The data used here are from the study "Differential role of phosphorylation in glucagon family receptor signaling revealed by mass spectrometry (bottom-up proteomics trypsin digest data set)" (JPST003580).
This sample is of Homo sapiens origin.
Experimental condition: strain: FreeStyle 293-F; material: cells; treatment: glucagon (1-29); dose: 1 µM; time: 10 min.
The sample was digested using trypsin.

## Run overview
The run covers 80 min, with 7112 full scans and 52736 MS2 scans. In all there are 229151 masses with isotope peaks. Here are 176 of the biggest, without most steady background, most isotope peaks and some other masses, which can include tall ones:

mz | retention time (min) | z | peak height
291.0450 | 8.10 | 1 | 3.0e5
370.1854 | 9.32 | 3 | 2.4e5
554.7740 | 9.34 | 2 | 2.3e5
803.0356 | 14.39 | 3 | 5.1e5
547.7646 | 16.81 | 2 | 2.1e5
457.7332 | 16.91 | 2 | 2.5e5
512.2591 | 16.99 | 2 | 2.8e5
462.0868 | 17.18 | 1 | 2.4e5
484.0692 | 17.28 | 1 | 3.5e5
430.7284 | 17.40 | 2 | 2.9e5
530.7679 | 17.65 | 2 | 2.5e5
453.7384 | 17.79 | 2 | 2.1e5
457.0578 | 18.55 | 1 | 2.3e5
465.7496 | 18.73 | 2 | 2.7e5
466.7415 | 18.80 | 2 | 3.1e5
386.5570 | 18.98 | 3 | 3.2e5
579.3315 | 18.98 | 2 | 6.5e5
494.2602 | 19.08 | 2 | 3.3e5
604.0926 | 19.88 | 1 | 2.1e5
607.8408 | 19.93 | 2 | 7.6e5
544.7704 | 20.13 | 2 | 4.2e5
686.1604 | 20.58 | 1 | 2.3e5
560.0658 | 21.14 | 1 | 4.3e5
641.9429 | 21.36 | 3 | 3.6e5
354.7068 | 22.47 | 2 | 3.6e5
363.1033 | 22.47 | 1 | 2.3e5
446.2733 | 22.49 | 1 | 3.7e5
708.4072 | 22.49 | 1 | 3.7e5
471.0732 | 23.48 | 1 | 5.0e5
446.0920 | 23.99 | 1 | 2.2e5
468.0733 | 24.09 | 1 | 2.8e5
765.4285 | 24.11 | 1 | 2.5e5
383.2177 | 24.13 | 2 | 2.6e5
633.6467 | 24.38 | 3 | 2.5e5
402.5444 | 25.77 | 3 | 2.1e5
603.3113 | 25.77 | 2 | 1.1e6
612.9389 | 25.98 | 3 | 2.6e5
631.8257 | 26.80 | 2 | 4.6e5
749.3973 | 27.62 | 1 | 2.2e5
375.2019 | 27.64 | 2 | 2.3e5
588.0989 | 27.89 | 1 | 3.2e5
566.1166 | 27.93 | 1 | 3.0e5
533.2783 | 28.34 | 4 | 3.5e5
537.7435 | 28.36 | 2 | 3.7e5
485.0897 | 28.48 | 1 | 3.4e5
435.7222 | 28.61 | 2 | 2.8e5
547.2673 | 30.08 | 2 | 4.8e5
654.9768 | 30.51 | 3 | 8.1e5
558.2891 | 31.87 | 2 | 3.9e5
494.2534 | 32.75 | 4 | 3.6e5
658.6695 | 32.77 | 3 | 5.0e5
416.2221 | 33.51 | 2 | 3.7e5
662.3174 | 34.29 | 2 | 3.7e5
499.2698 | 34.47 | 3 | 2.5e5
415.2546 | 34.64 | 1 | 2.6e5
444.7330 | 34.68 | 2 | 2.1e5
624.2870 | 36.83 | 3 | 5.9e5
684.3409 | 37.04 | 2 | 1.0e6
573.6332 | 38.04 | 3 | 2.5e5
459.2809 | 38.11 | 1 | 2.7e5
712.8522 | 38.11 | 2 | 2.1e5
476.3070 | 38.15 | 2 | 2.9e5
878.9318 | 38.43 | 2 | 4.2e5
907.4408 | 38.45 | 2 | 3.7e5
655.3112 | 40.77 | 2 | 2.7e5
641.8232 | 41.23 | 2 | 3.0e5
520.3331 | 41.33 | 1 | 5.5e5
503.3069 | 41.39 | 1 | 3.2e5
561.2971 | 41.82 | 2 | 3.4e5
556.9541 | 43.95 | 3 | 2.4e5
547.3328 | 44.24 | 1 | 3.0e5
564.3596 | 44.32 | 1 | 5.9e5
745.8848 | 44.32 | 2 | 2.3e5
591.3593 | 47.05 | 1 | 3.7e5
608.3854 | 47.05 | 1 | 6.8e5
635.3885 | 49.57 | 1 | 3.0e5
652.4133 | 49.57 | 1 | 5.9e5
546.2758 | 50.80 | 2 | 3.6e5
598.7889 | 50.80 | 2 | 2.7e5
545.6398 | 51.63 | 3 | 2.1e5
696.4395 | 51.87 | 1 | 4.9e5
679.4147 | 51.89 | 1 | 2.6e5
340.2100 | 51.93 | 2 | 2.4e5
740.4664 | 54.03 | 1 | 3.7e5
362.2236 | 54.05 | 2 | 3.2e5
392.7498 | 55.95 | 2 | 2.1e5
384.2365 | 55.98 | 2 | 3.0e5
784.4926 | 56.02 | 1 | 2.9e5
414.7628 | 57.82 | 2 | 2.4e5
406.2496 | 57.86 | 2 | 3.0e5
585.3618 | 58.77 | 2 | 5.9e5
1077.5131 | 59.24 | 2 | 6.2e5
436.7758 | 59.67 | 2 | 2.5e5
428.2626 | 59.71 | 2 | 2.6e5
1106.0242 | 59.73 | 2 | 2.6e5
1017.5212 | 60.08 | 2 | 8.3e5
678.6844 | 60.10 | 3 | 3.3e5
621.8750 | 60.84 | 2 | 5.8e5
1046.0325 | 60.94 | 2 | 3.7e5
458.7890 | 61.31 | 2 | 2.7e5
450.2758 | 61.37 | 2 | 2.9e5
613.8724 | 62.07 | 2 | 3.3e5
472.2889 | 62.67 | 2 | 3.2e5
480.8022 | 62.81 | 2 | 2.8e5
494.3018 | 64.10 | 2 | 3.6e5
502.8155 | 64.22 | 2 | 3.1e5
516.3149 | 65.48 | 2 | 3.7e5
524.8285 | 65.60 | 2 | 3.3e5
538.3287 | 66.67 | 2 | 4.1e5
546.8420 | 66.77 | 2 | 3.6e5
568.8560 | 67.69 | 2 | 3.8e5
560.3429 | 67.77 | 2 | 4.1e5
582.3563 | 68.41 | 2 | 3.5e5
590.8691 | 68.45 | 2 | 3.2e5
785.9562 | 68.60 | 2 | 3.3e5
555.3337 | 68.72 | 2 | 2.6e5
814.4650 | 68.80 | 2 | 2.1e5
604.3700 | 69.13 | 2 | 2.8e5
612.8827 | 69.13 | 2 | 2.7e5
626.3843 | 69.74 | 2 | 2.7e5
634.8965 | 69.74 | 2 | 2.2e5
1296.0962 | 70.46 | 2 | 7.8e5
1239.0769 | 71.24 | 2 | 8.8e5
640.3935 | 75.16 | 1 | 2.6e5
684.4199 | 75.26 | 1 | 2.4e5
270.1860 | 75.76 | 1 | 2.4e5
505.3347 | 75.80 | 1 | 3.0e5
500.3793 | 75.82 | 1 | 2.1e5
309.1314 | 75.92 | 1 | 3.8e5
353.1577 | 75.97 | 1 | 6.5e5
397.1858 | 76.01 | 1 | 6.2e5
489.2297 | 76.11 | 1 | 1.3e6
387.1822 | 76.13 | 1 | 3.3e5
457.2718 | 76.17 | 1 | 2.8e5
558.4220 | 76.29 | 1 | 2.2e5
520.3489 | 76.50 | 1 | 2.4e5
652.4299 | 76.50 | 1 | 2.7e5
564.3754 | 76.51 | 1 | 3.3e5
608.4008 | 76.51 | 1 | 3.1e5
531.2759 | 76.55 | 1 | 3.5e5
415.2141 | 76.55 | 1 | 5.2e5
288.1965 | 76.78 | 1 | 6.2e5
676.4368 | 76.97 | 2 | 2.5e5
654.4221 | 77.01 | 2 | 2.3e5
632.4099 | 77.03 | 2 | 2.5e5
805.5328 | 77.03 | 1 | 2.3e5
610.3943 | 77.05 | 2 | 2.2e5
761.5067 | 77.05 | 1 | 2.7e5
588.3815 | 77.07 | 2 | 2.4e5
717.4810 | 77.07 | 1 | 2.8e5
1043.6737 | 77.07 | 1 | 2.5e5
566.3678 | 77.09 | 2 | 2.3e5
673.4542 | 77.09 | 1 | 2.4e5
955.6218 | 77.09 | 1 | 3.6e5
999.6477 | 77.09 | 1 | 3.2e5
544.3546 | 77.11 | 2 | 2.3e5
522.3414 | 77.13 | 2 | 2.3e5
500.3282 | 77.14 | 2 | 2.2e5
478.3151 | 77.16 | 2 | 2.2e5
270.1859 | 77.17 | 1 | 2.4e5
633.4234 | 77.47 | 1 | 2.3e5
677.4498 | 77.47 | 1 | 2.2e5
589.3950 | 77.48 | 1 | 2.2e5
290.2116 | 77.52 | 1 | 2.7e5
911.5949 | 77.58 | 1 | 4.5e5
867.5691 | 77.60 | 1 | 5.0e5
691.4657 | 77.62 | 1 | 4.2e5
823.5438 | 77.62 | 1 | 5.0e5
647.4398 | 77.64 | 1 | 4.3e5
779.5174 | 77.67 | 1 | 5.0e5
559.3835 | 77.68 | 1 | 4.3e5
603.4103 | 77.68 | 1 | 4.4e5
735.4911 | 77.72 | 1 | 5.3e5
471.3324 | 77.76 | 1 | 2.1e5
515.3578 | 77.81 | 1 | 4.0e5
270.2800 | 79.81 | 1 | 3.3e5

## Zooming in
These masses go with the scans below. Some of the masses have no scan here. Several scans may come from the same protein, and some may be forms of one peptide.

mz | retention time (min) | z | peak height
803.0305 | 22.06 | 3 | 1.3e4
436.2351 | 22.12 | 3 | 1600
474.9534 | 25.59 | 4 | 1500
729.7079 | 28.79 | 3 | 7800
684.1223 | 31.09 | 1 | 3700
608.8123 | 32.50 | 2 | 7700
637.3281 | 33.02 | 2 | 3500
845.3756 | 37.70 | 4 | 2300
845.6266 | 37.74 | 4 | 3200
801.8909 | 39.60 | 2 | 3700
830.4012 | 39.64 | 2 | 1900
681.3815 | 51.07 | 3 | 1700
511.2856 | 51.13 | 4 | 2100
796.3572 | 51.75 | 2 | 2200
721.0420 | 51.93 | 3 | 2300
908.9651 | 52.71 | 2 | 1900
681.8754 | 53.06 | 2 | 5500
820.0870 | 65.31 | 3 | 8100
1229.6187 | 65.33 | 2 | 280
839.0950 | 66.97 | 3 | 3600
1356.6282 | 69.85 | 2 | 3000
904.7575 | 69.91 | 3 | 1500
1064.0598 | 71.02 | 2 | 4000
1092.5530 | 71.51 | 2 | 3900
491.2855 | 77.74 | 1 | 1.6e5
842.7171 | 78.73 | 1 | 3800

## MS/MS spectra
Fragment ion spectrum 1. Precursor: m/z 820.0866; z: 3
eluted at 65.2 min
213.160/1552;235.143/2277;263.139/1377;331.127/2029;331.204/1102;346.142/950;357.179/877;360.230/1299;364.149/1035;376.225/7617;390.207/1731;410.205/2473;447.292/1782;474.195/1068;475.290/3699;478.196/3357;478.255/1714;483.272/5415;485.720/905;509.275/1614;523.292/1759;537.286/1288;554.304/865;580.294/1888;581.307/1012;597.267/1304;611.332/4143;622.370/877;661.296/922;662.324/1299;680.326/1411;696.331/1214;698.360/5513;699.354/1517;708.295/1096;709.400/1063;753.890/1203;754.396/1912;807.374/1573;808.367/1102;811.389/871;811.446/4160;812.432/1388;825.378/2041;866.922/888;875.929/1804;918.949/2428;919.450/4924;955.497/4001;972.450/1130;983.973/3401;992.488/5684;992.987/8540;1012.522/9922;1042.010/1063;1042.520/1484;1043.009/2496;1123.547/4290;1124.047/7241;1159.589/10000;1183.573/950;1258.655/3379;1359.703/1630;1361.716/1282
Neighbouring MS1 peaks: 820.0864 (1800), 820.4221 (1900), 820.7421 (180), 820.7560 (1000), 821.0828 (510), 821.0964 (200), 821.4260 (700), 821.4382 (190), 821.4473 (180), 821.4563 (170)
Assignments:
* 483.27 = y4
* 554.30 = y5 +A
* 611.33 = y6 +G
* 698.36 = y7 +S
* 811.45 = y8 +L
* 955.50 = y10 +GS
* 478.26 = y10++
* 1012.52 = y11 +G
* 1159.59 = y12 +F
* 580.29 = y12++
* 1258.66 = y13 +V
* 1359.70 = y14 +T
* 753.89 = y15++ +F
* 811.39 = y16++ +D
* 918.95 = y18++ +SQ
* 992.49 = y19++ +F
* 1042.01 = y20++ +V
* 1123.55 = y21++ +Y
* 213.16 = b2 +LV
* 376.23 = b3 +Y
* 475.29 = b4 +V
* 622.37 = b5 +F
* 709.40 = b6 +S
* 537.29 = y5-NH3
* 866.92 = y17-NH3++
* 983.97 = y19-NH3++
* 1183.57 = b10-NH3
* 235.14 = int VY-CO
* 263.14 = int VY
* 331.13 = int SQD
* 346.14 = int DFT-H2O
* 364.15 = int DFT
* 410.21 = int YVF
* 478.20 = int FSQD
* 509.28 = int VYVF
* 754.40 = y15++ isotope
* 919.45 = y18++ isotope
* 992.99 = y19++ isotope
* 1042.52 = y20++ isotope
* 1124.05 = y21++ isotope
Interpretation: LVYVFSQDFTVFGGSLSGAHAQK (high)
Protein: Propionyl-CoA carboxylase beta chain, mitochondrial (PCCB, P05166)

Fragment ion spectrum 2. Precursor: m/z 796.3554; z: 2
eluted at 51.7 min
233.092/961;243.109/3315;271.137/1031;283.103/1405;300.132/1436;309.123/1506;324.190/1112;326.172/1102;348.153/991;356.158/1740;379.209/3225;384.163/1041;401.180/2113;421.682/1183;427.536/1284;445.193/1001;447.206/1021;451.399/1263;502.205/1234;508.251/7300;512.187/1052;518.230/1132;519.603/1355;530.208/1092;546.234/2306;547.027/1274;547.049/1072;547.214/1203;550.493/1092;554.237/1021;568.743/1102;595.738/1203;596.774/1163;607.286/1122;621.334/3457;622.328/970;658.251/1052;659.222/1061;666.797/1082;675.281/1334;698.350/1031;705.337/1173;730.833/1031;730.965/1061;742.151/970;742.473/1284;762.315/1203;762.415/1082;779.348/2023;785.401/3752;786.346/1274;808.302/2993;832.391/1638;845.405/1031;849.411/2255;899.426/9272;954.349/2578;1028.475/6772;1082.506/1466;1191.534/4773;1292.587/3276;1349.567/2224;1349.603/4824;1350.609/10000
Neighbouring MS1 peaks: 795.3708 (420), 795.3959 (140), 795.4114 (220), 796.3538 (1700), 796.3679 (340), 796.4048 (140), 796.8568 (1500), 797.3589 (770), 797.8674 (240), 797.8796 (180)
Assignments:
* 379.21 = y3 +GFR
* 508.25 = y4 +E
* 621.33 = y5 +L
* 899.43 = y7 +DY
* 1028.48 = y8 +E
* 1191.53 = y9 +Y
* 1292.59 = y10 +T
* 1349.60 = y11 +G
* 243.11 = b2 +(cam)-GQ
* 300.13 = b3 +G
* 401.18 = b4 +T
* 808.30 = b7 +YED
* 666.80 = y11-NH3++
* 730.83 = y12-NH3++
* 283.10 = b3-NH3
* 546.23 = b5-H2O
* 547.21 = b5-NH3
* 675.28 = b6-H2O
* 954.35 = b8-NH3
Interpretation: (cam)-GQGTYEDYLEGFR (medium)
Protein: Myosin light chain 6B (MYL6B, P14649), if the peptide is right

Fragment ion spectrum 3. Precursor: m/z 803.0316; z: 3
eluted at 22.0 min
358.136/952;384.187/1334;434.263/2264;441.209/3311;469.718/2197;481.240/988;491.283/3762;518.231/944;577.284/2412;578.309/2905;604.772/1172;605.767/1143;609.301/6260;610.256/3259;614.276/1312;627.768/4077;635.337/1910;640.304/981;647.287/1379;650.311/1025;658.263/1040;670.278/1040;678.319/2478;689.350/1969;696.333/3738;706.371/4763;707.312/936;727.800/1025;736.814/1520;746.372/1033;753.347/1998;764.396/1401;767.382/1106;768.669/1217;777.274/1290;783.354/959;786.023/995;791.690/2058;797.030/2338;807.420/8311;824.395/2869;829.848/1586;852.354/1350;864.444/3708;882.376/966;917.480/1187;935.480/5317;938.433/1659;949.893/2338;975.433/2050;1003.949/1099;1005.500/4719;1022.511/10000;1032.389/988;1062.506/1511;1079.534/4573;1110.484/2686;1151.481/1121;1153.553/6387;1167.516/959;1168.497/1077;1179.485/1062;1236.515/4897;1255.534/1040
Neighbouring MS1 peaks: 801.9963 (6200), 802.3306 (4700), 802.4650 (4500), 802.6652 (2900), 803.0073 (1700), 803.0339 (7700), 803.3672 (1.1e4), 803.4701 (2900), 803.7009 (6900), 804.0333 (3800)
Assignments: -
Interpretation: unknown

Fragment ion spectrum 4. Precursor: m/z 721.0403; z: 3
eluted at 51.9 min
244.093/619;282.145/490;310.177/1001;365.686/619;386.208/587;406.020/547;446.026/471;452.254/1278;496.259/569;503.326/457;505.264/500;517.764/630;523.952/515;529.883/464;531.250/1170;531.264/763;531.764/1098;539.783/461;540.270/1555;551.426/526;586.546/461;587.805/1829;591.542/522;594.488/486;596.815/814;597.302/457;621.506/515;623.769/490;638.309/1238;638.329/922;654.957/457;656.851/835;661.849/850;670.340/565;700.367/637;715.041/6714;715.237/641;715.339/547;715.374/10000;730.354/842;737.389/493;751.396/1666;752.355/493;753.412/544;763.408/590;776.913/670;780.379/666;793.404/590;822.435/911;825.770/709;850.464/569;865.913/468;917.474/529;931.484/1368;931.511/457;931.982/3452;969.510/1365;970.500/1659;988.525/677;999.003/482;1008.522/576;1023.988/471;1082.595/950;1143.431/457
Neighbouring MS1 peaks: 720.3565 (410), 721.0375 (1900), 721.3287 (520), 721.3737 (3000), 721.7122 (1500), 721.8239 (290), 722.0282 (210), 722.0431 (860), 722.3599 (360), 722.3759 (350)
Assignments:
* 310.18 = y2 +YK
* 452.25 = y4 +AA
* 638.31 = y6 +AD
* 751.40 = y7 +I
* 822.44 = y8 +A
* 969.51 = y9 +F
* 1082.60 = y10 +L
* 931.48 = y16++
* 540.27 = b8++
* 596.82 = b9++ +L
* 670.34 = b10++ +F
* 776.91 = y14-NH3++
* 282.15 = b2-H2O
* 730.35 = b5-H2O
* 365.69 = b5-H2O++
* 531.26 = b8-H2O++
* 531.76 = b8-NH3++
* 587.81 = b9-H2O++
* 753.41 = b12-H2O++
* 917.47 = b16-H2O++
* 999.00 = b17-H2O++
* 715.04 = precursor-H2O+++
* 715.37 = precursor-NH3+++
Interpretation: (cam)-ELYERPPHLFAIADAAYK (very low)
Protein: Unconventional myosin-Id (MYO1D, O94832), if the peptide is right

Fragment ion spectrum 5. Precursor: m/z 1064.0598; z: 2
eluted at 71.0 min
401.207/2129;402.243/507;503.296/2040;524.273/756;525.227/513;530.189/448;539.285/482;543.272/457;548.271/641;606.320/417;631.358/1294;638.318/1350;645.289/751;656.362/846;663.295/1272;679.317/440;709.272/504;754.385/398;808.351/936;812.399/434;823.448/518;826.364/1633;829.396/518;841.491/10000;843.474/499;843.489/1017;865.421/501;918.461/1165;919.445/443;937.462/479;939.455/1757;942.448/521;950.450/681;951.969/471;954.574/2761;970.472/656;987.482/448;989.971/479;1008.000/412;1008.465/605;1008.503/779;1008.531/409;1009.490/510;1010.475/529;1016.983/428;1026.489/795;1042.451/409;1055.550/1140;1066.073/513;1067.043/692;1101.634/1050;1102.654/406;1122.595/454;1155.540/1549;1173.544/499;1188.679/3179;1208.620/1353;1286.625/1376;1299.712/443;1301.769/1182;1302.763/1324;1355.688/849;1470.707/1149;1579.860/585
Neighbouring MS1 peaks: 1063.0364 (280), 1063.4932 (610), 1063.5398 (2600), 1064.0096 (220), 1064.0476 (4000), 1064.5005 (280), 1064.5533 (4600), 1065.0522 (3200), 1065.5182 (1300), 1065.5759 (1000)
Assignments:
* 402.24 = y3 +VQR
* 503.30 = y4 +T
* 631.36 = y5 +Q
* 841.49 = y7 +PL
* 954.57 = y8 +L
* 1101.63 = y9 +F
* 1188.68 = y10 +S
* 1301.77 = y11 +L
* 1579.86 = y13 +DY
* 401.21 = b4
* 548.27 = b5 +F
* 663.30 = b6 +D
* 826.36 = b7 +Y
* 939.46 = b8 +L
* 1026.49 = b9 +S
* 1173.54 = b10 +F
* 1286.63 = b11 +L
* 645.29 = b6-H2O
* 808.35 = b7-H2O
* 1008.47 = b9-H2O
* 1155.54 = b10-H2O
* 1055.55 = precursor-NH3++
* 1302.76 = y11 isotope
Interpretation: VTEAFDYLSFLPLQTVQR (high)
Protein: Fanconi anemia group I protein (FANCI, Q9NVI1)

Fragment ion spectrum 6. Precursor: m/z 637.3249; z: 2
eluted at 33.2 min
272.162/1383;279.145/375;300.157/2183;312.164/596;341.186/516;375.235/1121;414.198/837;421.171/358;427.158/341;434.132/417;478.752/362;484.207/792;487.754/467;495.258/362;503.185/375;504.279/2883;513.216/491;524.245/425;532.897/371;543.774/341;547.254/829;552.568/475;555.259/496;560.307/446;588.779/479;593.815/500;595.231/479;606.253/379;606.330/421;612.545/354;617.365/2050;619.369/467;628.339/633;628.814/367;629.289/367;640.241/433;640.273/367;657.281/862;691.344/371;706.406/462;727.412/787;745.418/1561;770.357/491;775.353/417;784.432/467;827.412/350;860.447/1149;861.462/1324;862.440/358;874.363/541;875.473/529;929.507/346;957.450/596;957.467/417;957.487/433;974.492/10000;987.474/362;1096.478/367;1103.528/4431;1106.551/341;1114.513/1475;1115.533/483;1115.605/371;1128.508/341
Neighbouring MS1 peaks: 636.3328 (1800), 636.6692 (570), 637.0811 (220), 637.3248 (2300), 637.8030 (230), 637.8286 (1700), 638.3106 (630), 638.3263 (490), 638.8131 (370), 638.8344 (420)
Assignments:
* 375.24 = y3 +SLR
* 504.28 = y4 +E
* 617.37 = y5 +I
* 745.42 = y6 +Q
* 860.45 = y7 +D
* 974.49 = y8 +N
* 487.75 = y8++
* 1103.53 = y9 +E
* 300.16 = b2 +(cam)-LE
* 414.20 = b3 +N
* 657.28 = b5 +DQ
* 770.36 = b6 +I
* 727.41 = y6-H2O
* 957.47 = y8-NH3
* 478.75 = y8-H2O++
* 272.16 = a2
* 629.29 = a5
* 628.81 = precursor-NH3++
Interpretation: (cam)-LENDQIESLR (medium)
Protein: Methionine--tRNA ligase, cytoplasmic (MARS1, P56192), if the peptide is right

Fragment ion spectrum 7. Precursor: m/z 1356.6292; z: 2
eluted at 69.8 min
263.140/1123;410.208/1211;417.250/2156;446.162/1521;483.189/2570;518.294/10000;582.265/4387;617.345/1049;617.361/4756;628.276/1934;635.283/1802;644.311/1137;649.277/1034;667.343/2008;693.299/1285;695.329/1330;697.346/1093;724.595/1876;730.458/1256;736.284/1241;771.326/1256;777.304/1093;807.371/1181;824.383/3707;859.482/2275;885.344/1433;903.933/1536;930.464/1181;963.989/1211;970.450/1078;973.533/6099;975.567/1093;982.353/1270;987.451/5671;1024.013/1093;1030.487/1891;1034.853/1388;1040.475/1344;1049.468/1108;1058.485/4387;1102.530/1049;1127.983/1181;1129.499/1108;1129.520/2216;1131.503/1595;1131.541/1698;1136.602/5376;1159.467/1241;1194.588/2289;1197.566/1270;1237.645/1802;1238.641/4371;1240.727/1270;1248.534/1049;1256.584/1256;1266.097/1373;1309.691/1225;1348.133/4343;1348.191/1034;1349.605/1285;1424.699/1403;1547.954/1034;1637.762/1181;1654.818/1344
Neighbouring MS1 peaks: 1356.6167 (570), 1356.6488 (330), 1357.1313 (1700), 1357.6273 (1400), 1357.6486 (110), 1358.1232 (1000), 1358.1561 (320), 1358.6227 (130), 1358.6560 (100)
Assignments:
* 417.25 = y3 +LER
* 518.29 = y4 +T
* 617.36 = y5 +V
* 730.46 = y6 +I
* 859.48 = y7 +E
* 973.53 = y8 +N
* 1136.60 = y9 +Y
* 1237.65 = y10 +T
* 483.19 = b4
* 582.27 = b5 +V
* 695.33 = b6 +I
* 824.38 = b7 +E
* 987.45 = b8 +Y
* 1058.49 = b9 +A
* 1129.52 = b10 +A
* 1637.76 = y14-NH3
* 1040.48 = b9-H2O
* 667.34 = a6
* 1030.49 = a9
* 1348.13 = precursor-NH3++
* 263.14 = int YV
* 410.21 = int FYV
Interpretation: GDFYVIEYAAC(cam)DATYNEIVTLER (high)
Protein: RNA-binding protein FXR2 (FXR2, P51116)

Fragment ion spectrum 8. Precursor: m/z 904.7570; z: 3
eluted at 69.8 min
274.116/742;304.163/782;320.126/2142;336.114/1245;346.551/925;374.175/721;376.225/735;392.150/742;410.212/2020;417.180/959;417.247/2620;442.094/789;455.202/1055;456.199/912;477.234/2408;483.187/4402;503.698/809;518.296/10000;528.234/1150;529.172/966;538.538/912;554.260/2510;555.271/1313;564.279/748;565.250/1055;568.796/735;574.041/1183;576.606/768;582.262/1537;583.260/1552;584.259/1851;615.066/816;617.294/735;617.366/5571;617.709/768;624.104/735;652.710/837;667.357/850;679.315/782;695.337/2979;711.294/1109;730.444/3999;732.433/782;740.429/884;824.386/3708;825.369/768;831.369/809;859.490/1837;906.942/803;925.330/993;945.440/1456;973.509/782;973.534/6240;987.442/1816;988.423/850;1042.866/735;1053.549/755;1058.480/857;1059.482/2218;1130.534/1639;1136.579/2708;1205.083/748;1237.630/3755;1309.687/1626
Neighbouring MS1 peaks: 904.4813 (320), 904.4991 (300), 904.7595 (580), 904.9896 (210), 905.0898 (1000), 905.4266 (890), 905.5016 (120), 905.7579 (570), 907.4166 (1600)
The same neutral mass as scan 7, in a different charge state and at about the same time. Shared peaks include that scan's y3, y4, y5, y6, y7, y8, y9 and y10.
Assignments:
* 304.16 = y2 +ER
* 417.25 = y3 +L
* 518.30 = y4 +T
* 617.37 = y5 +V
* 730.44 = y6 +I
* 859.49 = y7 +E
* 973.53 = y8 +N
* 1136.58 = y9 +Y
* 568.80 = y9++
* 1237.63 = y10 +T
* 320.13 = b3 +GDF
* 483.19 = b4 +Y
* 582.26 = b5 +V
* 695.34 = b6 +I
* 824.39 = b7 +E
* 987.44 = b8 +Y
* 1058.48 = b9 +A
* 554.26 = a5
* 376.23 = int YVI
* 477.23 = int IEYA
Interpretation: GDFYVIEYAAC(cam)DATYNEIVTLER (high)
Protein: RNA-binding protein FXR2 (FXR2, P51116)

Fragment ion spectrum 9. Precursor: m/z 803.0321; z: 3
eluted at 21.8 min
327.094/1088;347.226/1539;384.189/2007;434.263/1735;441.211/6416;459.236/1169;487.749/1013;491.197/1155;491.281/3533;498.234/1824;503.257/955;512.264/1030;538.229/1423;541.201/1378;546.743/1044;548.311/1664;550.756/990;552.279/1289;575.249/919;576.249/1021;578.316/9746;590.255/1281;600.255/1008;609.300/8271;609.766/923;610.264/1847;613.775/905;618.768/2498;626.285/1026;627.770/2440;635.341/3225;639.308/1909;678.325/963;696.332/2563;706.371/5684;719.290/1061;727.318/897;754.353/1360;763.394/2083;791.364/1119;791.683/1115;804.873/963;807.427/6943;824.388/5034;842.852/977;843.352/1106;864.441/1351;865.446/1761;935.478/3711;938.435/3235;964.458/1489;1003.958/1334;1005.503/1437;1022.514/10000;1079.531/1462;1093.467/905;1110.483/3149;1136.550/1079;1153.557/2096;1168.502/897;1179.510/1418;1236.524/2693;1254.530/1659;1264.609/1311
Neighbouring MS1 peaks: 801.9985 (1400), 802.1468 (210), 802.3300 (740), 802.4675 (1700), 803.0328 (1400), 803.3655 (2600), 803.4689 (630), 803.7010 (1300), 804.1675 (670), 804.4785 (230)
Assignments: -
Interpretation: no reliable match

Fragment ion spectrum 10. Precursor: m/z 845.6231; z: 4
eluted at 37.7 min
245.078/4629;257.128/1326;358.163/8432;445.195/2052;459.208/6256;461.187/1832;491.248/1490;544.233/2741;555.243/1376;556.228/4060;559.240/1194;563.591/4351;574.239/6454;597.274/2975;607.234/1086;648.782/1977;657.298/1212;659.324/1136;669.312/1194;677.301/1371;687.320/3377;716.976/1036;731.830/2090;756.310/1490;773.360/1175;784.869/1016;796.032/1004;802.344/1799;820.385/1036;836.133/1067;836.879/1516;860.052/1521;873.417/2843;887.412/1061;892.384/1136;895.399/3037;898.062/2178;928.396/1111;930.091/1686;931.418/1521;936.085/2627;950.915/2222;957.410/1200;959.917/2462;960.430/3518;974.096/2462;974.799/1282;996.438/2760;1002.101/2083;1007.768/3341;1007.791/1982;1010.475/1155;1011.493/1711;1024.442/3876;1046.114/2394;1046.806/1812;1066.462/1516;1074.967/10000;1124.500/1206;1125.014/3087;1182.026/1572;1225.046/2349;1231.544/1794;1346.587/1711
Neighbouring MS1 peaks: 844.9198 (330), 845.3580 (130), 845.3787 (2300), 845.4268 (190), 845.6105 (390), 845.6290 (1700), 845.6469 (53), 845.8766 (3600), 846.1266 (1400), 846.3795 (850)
Assignments:
* 491.25 = y4
* 677.30 = y6 +AD
* 873.42 = y8 +PV
* 1010.48 = y9 +H
* 731.83 = y13++
* 563.59 = y15+++ +PE
* 895.40 = y16++ +T
* 597.27 = y16+++
* 959.92 = y17++ +E
* 1024.44 = y18++ +E
* 1074.97 = y19++ +T
* 716.98 = y19+++
* 1124.50 = y20++ +V
* 1225.05 = y22++ +SN
* 1346.59 = y24++ +DQ
* 898.06 = y24+++
* 974.10 = y26+++ +DL
* 1007.77 = y27+++ +T
* 245.08 = b2 +DE
* 358.16 = b3 +L
* 459.21 = b4 +T
* 574.24 = b5 +D
* 687.32 = b6 +L
* 802.34 = b7 +D
* 950.92 = y17-H2O++
* 1066.46 = y19-NH3++
* 556.23 = b5-H2O
* 669.31 = b6-H2O
* 659.32 = a6
* 445.20 = int TDLD
* 461.19 = int TEET
Interpretation: DELTDLDQSNVTEETPEGEEHHPVADTENK selected as M+1 (medium); alternatively DELTDLDQSN(deam)VTEETPEGEEHHPVADTENK (very low)
Protein: a variant or close relative of SERPINE1 mRNA-binding protein 1 (SERBP1, Q8NC51)

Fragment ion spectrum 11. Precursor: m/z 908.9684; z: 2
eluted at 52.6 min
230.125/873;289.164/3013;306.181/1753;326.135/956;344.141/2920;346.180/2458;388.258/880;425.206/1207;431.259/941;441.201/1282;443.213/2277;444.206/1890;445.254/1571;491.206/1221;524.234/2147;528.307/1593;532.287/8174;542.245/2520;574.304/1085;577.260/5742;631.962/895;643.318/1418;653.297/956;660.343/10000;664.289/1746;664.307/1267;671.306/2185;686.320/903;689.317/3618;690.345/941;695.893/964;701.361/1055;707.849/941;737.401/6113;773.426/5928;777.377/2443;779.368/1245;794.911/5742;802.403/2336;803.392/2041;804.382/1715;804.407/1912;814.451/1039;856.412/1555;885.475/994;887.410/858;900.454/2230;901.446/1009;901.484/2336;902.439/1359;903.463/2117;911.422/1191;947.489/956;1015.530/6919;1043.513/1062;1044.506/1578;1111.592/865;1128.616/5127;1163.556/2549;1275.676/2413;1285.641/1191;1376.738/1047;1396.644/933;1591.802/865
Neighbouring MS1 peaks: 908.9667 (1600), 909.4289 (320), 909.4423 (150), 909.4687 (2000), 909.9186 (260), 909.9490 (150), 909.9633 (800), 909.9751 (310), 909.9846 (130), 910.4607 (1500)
Assignments:
* 289.16 = y2 +NR
* 445.25 = y4 +GV
* 532.29 = y5 +S
* 660.34 = y6 +Q
* 773.43 = y7 +L
* 901.48 = y8 +Q
* 1015.53 = y9 +N
* 1128.62 = y10 +L
* 1275.68 = y11 +F
* 1376.74 = y12 +T
* 737.40 = y13++ +P
* 794.91 = y14++ +D
* 344.14 = b3 +VED
* 441.20 = b4 +P
* 542.25 = b5 +T
* 689.32 = b6 +F
* 802.40 = b7 +L
* 1044.51 = b9 +NQ
* 1285.64 = b11 +LQ
* 643.32 = y6-NH3
* 1111.59 = y10-NH3
* 326.14 = b3-H2O
* 524.23 = b5-H2O
* 671.31 = b6-H2O
* 900.45 = precursor-NH3++
* 346.18 = int PTF
* 701.36 = int PTFLNQ
Interpretation: VEDPTFLNQLQSGVNR (high)
Protein: Cytoplasmic dynein 1 heavy chain 1 (DYNC1H1, Q14204)

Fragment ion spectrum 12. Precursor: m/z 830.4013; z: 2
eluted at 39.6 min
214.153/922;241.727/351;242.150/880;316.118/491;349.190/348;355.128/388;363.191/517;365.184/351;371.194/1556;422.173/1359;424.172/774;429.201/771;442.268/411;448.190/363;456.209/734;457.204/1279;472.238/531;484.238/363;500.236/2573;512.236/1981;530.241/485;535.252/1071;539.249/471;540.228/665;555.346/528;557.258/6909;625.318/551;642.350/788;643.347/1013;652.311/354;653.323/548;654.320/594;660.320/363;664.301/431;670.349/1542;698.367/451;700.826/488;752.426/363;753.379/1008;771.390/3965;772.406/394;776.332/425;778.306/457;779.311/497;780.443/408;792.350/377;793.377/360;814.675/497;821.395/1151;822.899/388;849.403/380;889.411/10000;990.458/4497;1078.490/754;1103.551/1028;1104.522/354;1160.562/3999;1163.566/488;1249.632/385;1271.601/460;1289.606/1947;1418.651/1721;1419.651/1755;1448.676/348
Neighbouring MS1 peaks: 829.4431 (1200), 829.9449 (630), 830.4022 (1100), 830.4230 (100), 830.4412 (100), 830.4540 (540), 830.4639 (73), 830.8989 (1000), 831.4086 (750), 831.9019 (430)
Assignments:
* 422.17 = y3 +C(cam)DK
* 535.25 = y4 +I
* 664.30 = y5 +E
* 792.35 = y6 +Q
* 889.41 = y7 +P
* 990.46 = y8 +T
* 1103.55 = y9 +L
* 1160.56 = y10 +G
* 1289.61 = y11 +E
* 1418.65 = y12 +E
* 242.15 = b2 +(cam)-AL
* 371.19 = b3 +E
* 500.24 = b4 +E
* 557.26 = b5 +G
* 670.35 = b6 +L
* 771.39 = b7 +T
* 1271.60 = y11-H2O
* 700.83 = y12-H2O++
* 539.25 = b5-H2O
* 753.38 = b7-H2O
* 214.15 = a2
* 472.24 = a4
* 642.35 = a6
* 821.40 = precursor-H2O++
* 429.20 = int LEEG
* 456.21 = int TPQE
* 1419.65 = y12 isotope
Interpretation: (cam)-ALEEGLTPQEIC(cam)DK (medium)
Protein: Methionine--tRNA ligase, cytoplasmic (MARS1, P56192), if the peptide is right

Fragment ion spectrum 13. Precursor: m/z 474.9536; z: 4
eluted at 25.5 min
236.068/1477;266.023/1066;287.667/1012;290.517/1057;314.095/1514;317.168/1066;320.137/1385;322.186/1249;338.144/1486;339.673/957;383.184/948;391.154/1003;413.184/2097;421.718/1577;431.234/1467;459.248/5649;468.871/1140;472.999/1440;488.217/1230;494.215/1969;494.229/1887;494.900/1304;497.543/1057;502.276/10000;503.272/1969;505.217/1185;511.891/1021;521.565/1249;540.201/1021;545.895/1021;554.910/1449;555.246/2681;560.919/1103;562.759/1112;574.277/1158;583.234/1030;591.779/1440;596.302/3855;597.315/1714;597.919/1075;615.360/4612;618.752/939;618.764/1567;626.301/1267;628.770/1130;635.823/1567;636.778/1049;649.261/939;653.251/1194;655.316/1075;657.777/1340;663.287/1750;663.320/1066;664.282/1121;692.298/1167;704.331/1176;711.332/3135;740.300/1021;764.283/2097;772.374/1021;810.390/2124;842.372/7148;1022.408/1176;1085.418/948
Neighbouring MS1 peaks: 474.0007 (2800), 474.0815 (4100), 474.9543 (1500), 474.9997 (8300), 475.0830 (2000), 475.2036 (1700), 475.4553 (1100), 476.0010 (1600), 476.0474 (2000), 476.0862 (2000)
Assignments:
* 322.19 = y2 +FR
* 459.25 = y3 +H
* 596.30 = y4 +H
* 711.33 = y5 +D
* 842.37 = y6 +M
* 636.78 = y10++
* 494.22 = y12+++ +HA
* 560.92 = y14+++ +EA
* 413.18 = y6-NH3++
* 663.29 = y11-H2O++
* 320.14 = int EAH-H2O
* 338.14 = int EAH
Interpretation: SEEAHAEDSVMDHHFR (high)
Protein: SERPINE1 mRNA-binding protein 1 (SERBP1, Q8NC51)

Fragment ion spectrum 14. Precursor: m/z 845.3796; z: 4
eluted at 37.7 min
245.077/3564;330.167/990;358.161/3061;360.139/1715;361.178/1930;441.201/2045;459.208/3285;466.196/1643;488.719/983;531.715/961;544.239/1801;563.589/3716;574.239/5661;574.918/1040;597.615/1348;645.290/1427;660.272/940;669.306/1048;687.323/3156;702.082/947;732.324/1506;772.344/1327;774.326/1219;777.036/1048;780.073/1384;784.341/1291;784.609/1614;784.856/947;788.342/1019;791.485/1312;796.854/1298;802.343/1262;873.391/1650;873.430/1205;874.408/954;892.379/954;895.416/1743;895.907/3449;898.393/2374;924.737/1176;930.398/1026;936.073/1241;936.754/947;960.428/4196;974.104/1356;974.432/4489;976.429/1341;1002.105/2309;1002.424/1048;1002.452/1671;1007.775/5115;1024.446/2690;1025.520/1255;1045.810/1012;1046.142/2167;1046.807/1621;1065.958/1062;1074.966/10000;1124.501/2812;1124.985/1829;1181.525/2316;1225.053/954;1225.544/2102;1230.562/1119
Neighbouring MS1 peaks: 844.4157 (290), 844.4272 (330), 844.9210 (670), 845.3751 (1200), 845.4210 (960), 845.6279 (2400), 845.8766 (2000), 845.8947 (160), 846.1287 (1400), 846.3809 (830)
Assignments:
* 873.43 = y8
* 563.59 = y15+++
* 895.42 = y16++ +T
* 1024.45 = y18++ +EE
* 1074.97 = y19++ +T
* 1124.50 = y20++ +V
* 1181.53 = y21++ +N
* 1225.05 = y22++ +S
* 974.10 = y26+++
* 1007.78 = y27+++ +T
* 245.08 = b2 +DE
* 358.16 = b3 +L
* 459.21 = b4 +T
* 574.24 = b5 +D
* 687.32 = b6 +L
* 802.34 = b7 +D
* 930.40 = b8 +Q
* 1230.56 = b11 +SNV
* 660.27 = y6-NH3
* 1065.96 = y19-H2O++
* 441.20 = b4-H2O
* 669.31 = b6-H2O
* 784.34 = b7-H2O
* 330.17 = a3
* 360.14 = int TEE
* 974.43 = y26+++ isotope
Interpretation: DELTDLDQSNVTEETPEGEEHHPVADTENK (fairly high)
Protein: a variant or close relative of SERPINE1 mRNA-binding protein 1 (SERBP1, Q8NC51)

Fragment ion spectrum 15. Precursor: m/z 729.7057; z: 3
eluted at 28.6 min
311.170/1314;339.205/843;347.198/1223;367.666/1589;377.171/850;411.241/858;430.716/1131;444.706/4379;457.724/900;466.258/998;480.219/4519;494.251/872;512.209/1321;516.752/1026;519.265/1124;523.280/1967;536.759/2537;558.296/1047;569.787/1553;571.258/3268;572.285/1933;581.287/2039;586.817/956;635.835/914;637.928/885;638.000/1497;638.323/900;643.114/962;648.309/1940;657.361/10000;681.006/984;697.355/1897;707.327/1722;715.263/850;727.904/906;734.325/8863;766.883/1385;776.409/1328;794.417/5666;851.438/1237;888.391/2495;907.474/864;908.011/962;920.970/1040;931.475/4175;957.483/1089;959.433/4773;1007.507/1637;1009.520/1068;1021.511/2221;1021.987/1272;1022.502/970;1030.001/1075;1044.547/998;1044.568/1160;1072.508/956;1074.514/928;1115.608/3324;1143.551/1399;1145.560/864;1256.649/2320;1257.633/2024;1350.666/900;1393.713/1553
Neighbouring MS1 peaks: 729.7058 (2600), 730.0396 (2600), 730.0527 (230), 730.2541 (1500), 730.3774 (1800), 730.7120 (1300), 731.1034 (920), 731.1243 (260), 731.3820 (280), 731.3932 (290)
Assignments:
* 347.20 = y3 +AEK
* 657.36 = y6 +PNV
* 794.42 = y7 +H
* 931.48 = y8 +H
* 1044.57 = y9 +I
* 1115.61 = y10 +A
* 558.30 = y10++
* 571.26 = b4
* 734.33 = b5 +Y
* 367.67 = b5++
* 888.39 = b7 +PG
* 444.71 = b7++
* 959.43 = b8 +A
* 480.22 = b8++
* 1072.51 = b9 +I
* 536.76 = b9++
* 1143.55 = b10 +A
* 572.29 = b10++
* 1256.65 = b11 +I
* 1393.71 = b12 +H
* 697.36 = b12++
* 920.97 = b16++
* 776.41 = y7-H2O
* 457.72 = y8-NH3++
* 339.21 = int PGAI
Interpretation: (cam)-RDQNYPGAIAIHHPNVAEK (low); alternatively RD(cam)QNYPGAIAIHHPNVAEK (very low)
The site of the modification is ambiguous.
Protein: Protease 1 (P15636, Achromobacter lyticus), a common contaminant, if the peptide is right

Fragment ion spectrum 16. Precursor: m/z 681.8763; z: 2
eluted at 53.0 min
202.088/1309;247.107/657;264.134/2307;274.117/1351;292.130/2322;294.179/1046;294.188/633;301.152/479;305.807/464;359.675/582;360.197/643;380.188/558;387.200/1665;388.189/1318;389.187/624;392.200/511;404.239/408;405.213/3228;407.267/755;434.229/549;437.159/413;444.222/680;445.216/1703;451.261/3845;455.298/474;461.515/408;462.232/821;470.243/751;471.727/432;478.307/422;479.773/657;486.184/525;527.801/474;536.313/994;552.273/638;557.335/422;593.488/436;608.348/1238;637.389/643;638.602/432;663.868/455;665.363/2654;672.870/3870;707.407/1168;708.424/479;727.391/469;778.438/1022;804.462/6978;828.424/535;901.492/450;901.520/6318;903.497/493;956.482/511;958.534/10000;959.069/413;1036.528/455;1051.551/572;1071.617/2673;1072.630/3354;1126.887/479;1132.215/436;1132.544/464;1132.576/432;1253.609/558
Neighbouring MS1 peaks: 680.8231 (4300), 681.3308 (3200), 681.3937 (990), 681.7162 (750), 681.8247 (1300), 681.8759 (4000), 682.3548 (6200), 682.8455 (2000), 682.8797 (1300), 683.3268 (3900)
Assignments:
* 294.18 = y2 +FK
* 407.27 = y3 +I
* 478.31 = y4 +A
* 707.41 = y7 +SAA
* 804.46 = y8 +P
* 901.52 = y9 +P
* 451.26 = y9++
* 958.53 = y10 +G
* 479.77 = y10++
* 1071.62 = y11 +I
* 536.31 = y11++
* 292.13 = b2 +QY
* 405.21 = b3 +I
* 462.23 = b4 +G
* 956.48 = b10
* 527.80 = y11-NH3++
* 274.12 = b2-H2O
* 387.20 = b3-H2O
* 388.19 = b3-NH3
* 444.22 = b4-H2O
* 1051.55 = b11-H2O
* 264.13 = a2
* 672.87 = precursor-H2O++
* 301.15 = int SAAA
* 1072.63 = y11 isotope
Interpretation: QYIGPPSAAAIFK (high)
Protein: Pachytene checkpoint protein 2 homolog (TRIP13, Q15645)

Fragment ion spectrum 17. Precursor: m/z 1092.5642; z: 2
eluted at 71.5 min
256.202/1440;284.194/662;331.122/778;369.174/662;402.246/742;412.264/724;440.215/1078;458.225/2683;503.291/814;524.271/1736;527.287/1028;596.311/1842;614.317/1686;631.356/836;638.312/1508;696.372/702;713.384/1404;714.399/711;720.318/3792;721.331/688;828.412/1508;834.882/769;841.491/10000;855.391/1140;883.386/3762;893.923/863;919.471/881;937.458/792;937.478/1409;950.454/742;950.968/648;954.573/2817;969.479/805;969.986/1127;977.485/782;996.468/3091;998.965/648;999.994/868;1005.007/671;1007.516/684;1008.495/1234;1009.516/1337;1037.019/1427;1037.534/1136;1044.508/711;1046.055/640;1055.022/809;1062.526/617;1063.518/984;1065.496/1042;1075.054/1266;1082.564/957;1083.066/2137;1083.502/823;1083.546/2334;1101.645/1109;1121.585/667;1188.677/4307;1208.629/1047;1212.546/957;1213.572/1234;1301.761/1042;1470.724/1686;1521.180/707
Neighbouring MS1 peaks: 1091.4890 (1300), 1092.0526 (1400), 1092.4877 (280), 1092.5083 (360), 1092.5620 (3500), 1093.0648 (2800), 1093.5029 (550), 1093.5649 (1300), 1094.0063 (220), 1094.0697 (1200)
Relative to scan 5, the neutral mass is about 57.01 Da heavier. The peaks in common include that scan's y3, y4, y5, y7, y8, y9, y10 and y11. Moved by the same mass: that scan's b4 to 458.23, b6 to 720.32, b7 to 883.39, b8 to 996.47, b9 to 1083.50.
Assignments:
* 402.25 = y3 +VQR
* 503.29 = y4 +T
* 631.36 = y5 +Q
* 841.49 = y7 +PL
* 954.57 = y8 +L
* 1101.65 = y9 +F
* 1188.68 = y10 +S
* 1301.76 = y11 +L
* 458.23 = b4
* 720.32 = b6 +FD
* 883.39 = b7 +Y
* 996.47 = b8 +L
* 1083.50 = b9 +S
* 369.17 = b3-H2O
* 440.22 = b4-H2O
* 1065.50 = b9-H2O
* 855.39 = a7
Interpretation: (cam)-VTEAFDYLSFLPLQTVQR (medium)
Protein: Fanconi anemia group I protein (FANCI, Q9NVI1), if the peptide is right

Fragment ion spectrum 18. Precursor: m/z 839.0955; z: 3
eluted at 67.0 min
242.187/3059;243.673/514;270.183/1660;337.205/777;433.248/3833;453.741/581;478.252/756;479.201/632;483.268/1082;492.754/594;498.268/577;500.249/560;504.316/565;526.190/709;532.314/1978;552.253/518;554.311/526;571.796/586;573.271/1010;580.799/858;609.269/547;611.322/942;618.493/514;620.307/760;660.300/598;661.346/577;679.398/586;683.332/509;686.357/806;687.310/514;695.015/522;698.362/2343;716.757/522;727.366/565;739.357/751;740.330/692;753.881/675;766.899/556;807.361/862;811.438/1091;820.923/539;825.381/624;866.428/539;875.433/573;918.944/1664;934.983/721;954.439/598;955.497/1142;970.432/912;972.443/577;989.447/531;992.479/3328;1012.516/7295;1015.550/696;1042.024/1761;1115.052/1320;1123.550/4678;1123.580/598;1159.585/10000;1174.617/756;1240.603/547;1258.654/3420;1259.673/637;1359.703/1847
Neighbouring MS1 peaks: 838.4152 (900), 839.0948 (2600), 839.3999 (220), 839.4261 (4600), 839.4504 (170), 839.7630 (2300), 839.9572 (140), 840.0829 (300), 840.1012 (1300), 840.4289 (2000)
Compared with scan 1, the neutral mass is about 57.03 Da heavier. Shared peaks include that scan's y12, y13, y14, y15++, y18++, y19++, y20++ and y21++. Shifted by that mass: that scan's b2 to 270.18, b3 to 433.25, b4 to 532.31.
Assignments:
* 483.27 = y4
* 554.31 = y5 +A
* 611.32 = y6 +G
* 698.36 = y7 +S
* 811.44 = y8 +L
* 955.50 = y10 +GS
* 478.25 = y10++
* 1012.52 = y11 +G
* 1159.59 = y12 +F
* 1258.65 = y13 +V
* 1359.70 = y14 +T
* 753.88 = y15++ +F
* 875.43 = y17++ +QD
* 918.94 = y18++ +S
* 992.48 = y19++ +F
* 1042.02 = y20++ +V
* 695.02 = y20+++
* 1123.55 = y21++ +Y
* 270.18 = b2 +(cam)-LV
* 433.25 = b3 +Y
* 532.31 = b4 +V
* 866.43 = y17-H2O++
* 1115.05 = y21-NH3++
* 1240.60 = b10-NH3
* 242.19 = a2
* 504.32 = a4
Interpretation: (cam)-LVYVFSQDFTVFGGSLSGAHAQK (medium)
Protein: Propionyl-CoA carboxylase beta chain, mitochondrial (PCCB, P05166), if the peptide is right

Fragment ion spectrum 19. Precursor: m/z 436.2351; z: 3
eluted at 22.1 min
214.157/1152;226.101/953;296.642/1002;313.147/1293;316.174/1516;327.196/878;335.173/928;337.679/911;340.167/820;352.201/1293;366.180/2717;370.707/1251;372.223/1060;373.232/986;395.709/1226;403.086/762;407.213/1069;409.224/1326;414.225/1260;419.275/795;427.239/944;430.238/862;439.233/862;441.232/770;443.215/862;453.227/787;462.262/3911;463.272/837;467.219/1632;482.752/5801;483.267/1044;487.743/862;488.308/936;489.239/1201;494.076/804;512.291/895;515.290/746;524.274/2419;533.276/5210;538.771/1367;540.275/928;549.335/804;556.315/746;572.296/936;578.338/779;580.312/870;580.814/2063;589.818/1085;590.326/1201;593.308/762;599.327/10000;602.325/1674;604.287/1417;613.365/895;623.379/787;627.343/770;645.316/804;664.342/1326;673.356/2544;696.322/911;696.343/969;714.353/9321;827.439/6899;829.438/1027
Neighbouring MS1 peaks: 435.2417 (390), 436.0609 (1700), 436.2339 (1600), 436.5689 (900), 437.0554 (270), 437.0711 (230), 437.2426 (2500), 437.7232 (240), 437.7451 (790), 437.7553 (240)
Assignments: -
Interpretation: not identified

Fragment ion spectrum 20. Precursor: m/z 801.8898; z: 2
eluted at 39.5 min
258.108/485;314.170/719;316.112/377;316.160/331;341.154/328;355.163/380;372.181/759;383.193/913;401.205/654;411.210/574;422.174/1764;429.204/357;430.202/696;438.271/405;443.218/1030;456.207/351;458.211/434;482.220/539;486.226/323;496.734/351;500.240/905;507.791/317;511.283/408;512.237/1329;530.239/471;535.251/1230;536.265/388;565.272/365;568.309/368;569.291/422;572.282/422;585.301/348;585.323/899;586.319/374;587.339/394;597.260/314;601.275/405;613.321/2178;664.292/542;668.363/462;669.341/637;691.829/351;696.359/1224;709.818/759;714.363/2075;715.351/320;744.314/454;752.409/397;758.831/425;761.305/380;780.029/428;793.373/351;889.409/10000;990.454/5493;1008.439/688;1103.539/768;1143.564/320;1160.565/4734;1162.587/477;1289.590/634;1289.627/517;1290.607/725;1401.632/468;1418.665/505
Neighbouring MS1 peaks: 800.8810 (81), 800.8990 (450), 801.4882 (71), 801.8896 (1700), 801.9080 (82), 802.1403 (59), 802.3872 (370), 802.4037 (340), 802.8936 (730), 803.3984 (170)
Assignments:
* 422.17 = y3 +C(cam)DK
* 535.25 = y4 +I
* 664.29 = y5 +E
* 889.41 = y7 +PQ
* 990.45 = y8 +T
* 1103.54 = y9 +L
* 1160.57 = y10 +G
* 1289.59 = y11 +E
* 1418.67 = y12 +E
* 709.82 = y12++
* 314.17 = b3 +ALE
* 443.22 = b4 +E
* 500.24 = b5 +G
* 613.32 = b6 +L
* 714.36 = b7 +T
* 572.28 = y10-NH3++
* 1401.63 = y12-NH3
* 482.22 = b5-H2O
* 696.36 = b7-H2O
* 585.32 = a6
* 793.37 = precursor-NH3++
* 258.11 = int QE
* 316.11 = int EEG
* 355.16 = int PQE
* 401.21 = int EGLT
* 456.21 = int TPQE
Interpretation: ALEEGLTPQEIC(cam)DK (high)
Protein: Methionine--tRNA ligase, cytoplasmic (MARS1, P56192)

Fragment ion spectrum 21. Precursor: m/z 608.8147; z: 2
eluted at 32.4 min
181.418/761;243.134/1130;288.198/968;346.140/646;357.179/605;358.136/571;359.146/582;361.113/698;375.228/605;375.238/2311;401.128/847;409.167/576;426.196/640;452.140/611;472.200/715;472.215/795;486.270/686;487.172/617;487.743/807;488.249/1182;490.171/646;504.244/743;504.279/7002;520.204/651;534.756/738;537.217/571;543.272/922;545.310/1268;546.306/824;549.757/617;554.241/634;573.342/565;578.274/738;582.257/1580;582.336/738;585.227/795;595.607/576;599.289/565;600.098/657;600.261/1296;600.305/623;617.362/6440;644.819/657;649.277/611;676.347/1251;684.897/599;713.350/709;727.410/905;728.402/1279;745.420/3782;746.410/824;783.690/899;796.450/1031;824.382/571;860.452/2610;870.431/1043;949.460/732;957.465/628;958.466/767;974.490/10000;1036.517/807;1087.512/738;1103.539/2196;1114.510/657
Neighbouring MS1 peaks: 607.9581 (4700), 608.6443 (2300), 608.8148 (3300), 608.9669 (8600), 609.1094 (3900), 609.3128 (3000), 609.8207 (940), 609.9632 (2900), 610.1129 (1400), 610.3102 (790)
Assignments:
* 288.20 = y2 +LR
* 375.24 = y3 +S
* 504.28 = y4 +E
* 617.36 = y5 +I
* 745.42 = y6 +Q
* 860.45 = y7 +D
* 974.49 = y8 +N
* 487.74 = y8++
* 1103.54 = y9 +E
* 243.13 = b2 +LE
* 357.18 = b3 +N
* 472.20 = b4 +D
* 600.26 = b5 +Q
* 713.35 = b6 +I
* 486.27 = y4-H2O
* 727.41 = y6-H2O
* 728.40 = y6-NH3
* 957.47 = y8-NH3
* 543.27 = y9-H2O++
* 582.26 = b5-H2O
* 824.38 = b7-H2O
* 600.31 = precursor-NH3++
* 358.14 = int NDQ
Interpretation: LENDQIESLR (high)
Protein: Methionine--tRNA ligase, cytoplasmic (MARS1, P56192)

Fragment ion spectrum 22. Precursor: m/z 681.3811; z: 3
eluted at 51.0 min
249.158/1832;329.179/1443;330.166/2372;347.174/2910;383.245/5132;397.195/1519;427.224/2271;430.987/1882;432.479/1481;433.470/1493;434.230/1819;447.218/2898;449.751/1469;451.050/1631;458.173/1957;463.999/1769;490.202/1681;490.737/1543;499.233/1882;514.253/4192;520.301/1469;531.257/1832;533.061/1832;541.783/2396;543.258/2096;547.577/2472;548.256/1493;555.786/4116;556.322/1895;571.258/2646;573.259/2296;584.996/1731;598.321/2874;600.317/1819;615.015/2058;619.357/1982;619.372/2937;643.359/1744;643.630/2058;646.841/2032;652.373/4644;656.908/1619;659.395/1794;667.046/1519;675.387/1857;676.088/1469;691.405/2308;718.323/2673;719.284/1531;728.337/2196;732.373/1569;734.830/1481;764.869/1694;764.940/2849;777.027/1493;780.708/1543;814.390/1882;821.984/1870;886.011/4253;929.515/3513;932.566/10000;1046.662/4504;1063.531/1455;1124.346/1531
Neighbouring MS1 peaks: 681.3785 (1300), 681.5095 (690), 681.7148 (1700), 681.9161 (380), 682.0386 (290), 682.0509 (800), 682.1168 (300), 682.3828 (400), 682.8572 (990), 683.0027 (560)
Assignments:
* 383.25 = y3 +HVK
* 520.30 = y4 +H
* 619.37 = y5 +V
* 932.57 = y8 +VTI
* 691.41 = y12++
* 764.94 = y13++ +F
* 886.01 = y15++ +EL
* 929.52 = y16++ +S
* 652.37 = y17+++ +P
* 514.25 = b5
* 499.23 = b9++
* 555.79 = b10++ +I
* 490.74 = b9-NH3++
* 646.84 = b12-H2O++
* 675.39 = precursor-H2O+++
* 330.17 = int SEL
* 347.17 = int FAQ
* 427.22 = int PSEL
Interpretation: SPSELFAQHIVTIVHHVK (high)
Protein: Thyroid hormone receptor-associated protein 3 (THRAP3, Q9Y2W1)

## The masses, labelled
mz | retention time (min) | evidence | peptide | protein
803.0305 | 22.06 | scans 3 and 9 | not assigned | -
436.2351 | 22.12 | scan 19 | not assigned | -
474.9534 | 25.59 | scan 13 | SEEAHAEDSVMDHHFR | SERBP1
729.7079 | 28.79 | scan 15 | (cam)-RDQNYPGAIAIHHPNVAEK (only a guess) | Protease 1 (P15636) of Achromobacter lyticus, a contaminant, if the peptide is right
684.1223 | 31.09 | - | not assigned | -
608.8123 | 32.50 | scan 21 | LENDQIESLR | MARS1
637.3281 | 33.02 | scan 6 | (cam)-LENDQIESLR (uncertain) | MARS1, if the peptide is right
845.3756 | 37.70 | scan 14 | DELTDLDQSNVTEETPEGEEHHPVADTENK | a variant or close relative of SERBP1
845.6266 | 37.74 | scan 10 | DELTDLDQSNVTEETPEGEEHHPVADTENK selected as M+1 (modification uncertain) | a variant or close relative of SERBP1
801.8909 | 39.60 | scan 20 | ALEEGLTPQEIC(cam)DK | MARS1
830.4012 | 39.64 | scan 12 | (cam)-ALEEGLTPQEIC(cam)DK (uncertain) | MARS1, if the peptide is right
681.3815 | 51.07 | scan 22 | SPSELFAQHIVTIVHHVK | THRAP3
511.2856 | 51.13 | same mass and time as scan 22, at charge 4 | SPSELFAQHIVTIVHHVK | THRAP3
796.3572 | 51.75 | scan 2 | (cam)-GQGTYEDYLEGFR (uncertain) | MYL6B, if the peptide is right
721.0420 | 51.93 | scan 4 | (cam)-ELYERPPHLFAIADAAYK (only a guess) | MYO1D, if the peptide is right
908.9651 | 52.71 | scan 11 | VEDPTFLNQLQSGVNR | DYNC1H1
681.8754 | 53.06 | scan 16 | QYIGPPSAAAIFK | TRIP13
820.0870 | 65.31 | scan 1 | LVYVFSQDFTVFGGSLSGAHAQK | PCCB
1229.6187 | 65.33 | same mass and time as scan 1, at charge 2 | LVYVFSQDFTVFGGSLSGAHAQK | PCCB
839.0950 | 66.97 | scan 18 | (cam)-LVYVFSQDFTVFGGSLSGAHAQK (uncertain) | PCCB, if the peptide is right
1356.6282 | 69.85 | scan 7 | GDFYVIEYAAC(cam)DATYNEIVTLER | FXR2
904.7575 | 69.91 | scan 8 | GDFYVIEYAAC(cam)DATYNEIVTLER | FXR2
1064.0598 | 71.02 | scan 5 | VTEAFDYLSFLPLQTVQR | FANCI
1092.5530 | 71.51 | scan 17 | (cam)-VTEAFDYLSFLPLQTVQR (uncertain) | FANCI, if the peptide is right
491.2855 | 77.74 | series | probably a PEG-type polymer or detergent, in a series with steps of C2H4O | -
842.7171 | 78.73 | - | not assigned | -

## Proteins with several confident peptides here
- Scans 10, 13 and 14: 2 peptides of SERPINE1 mRNA-binding protein 1 (SERBP1, Q8NC51) or of its close relatives.
- Scans 20 and 21: 2 peptides of Methionine--tRNA ligase, cytoplasmic (MARS1, P56192). These scans cover residues 322-335 and 805-814 of its 900 residues. Scans 6 and 12 may belong here too.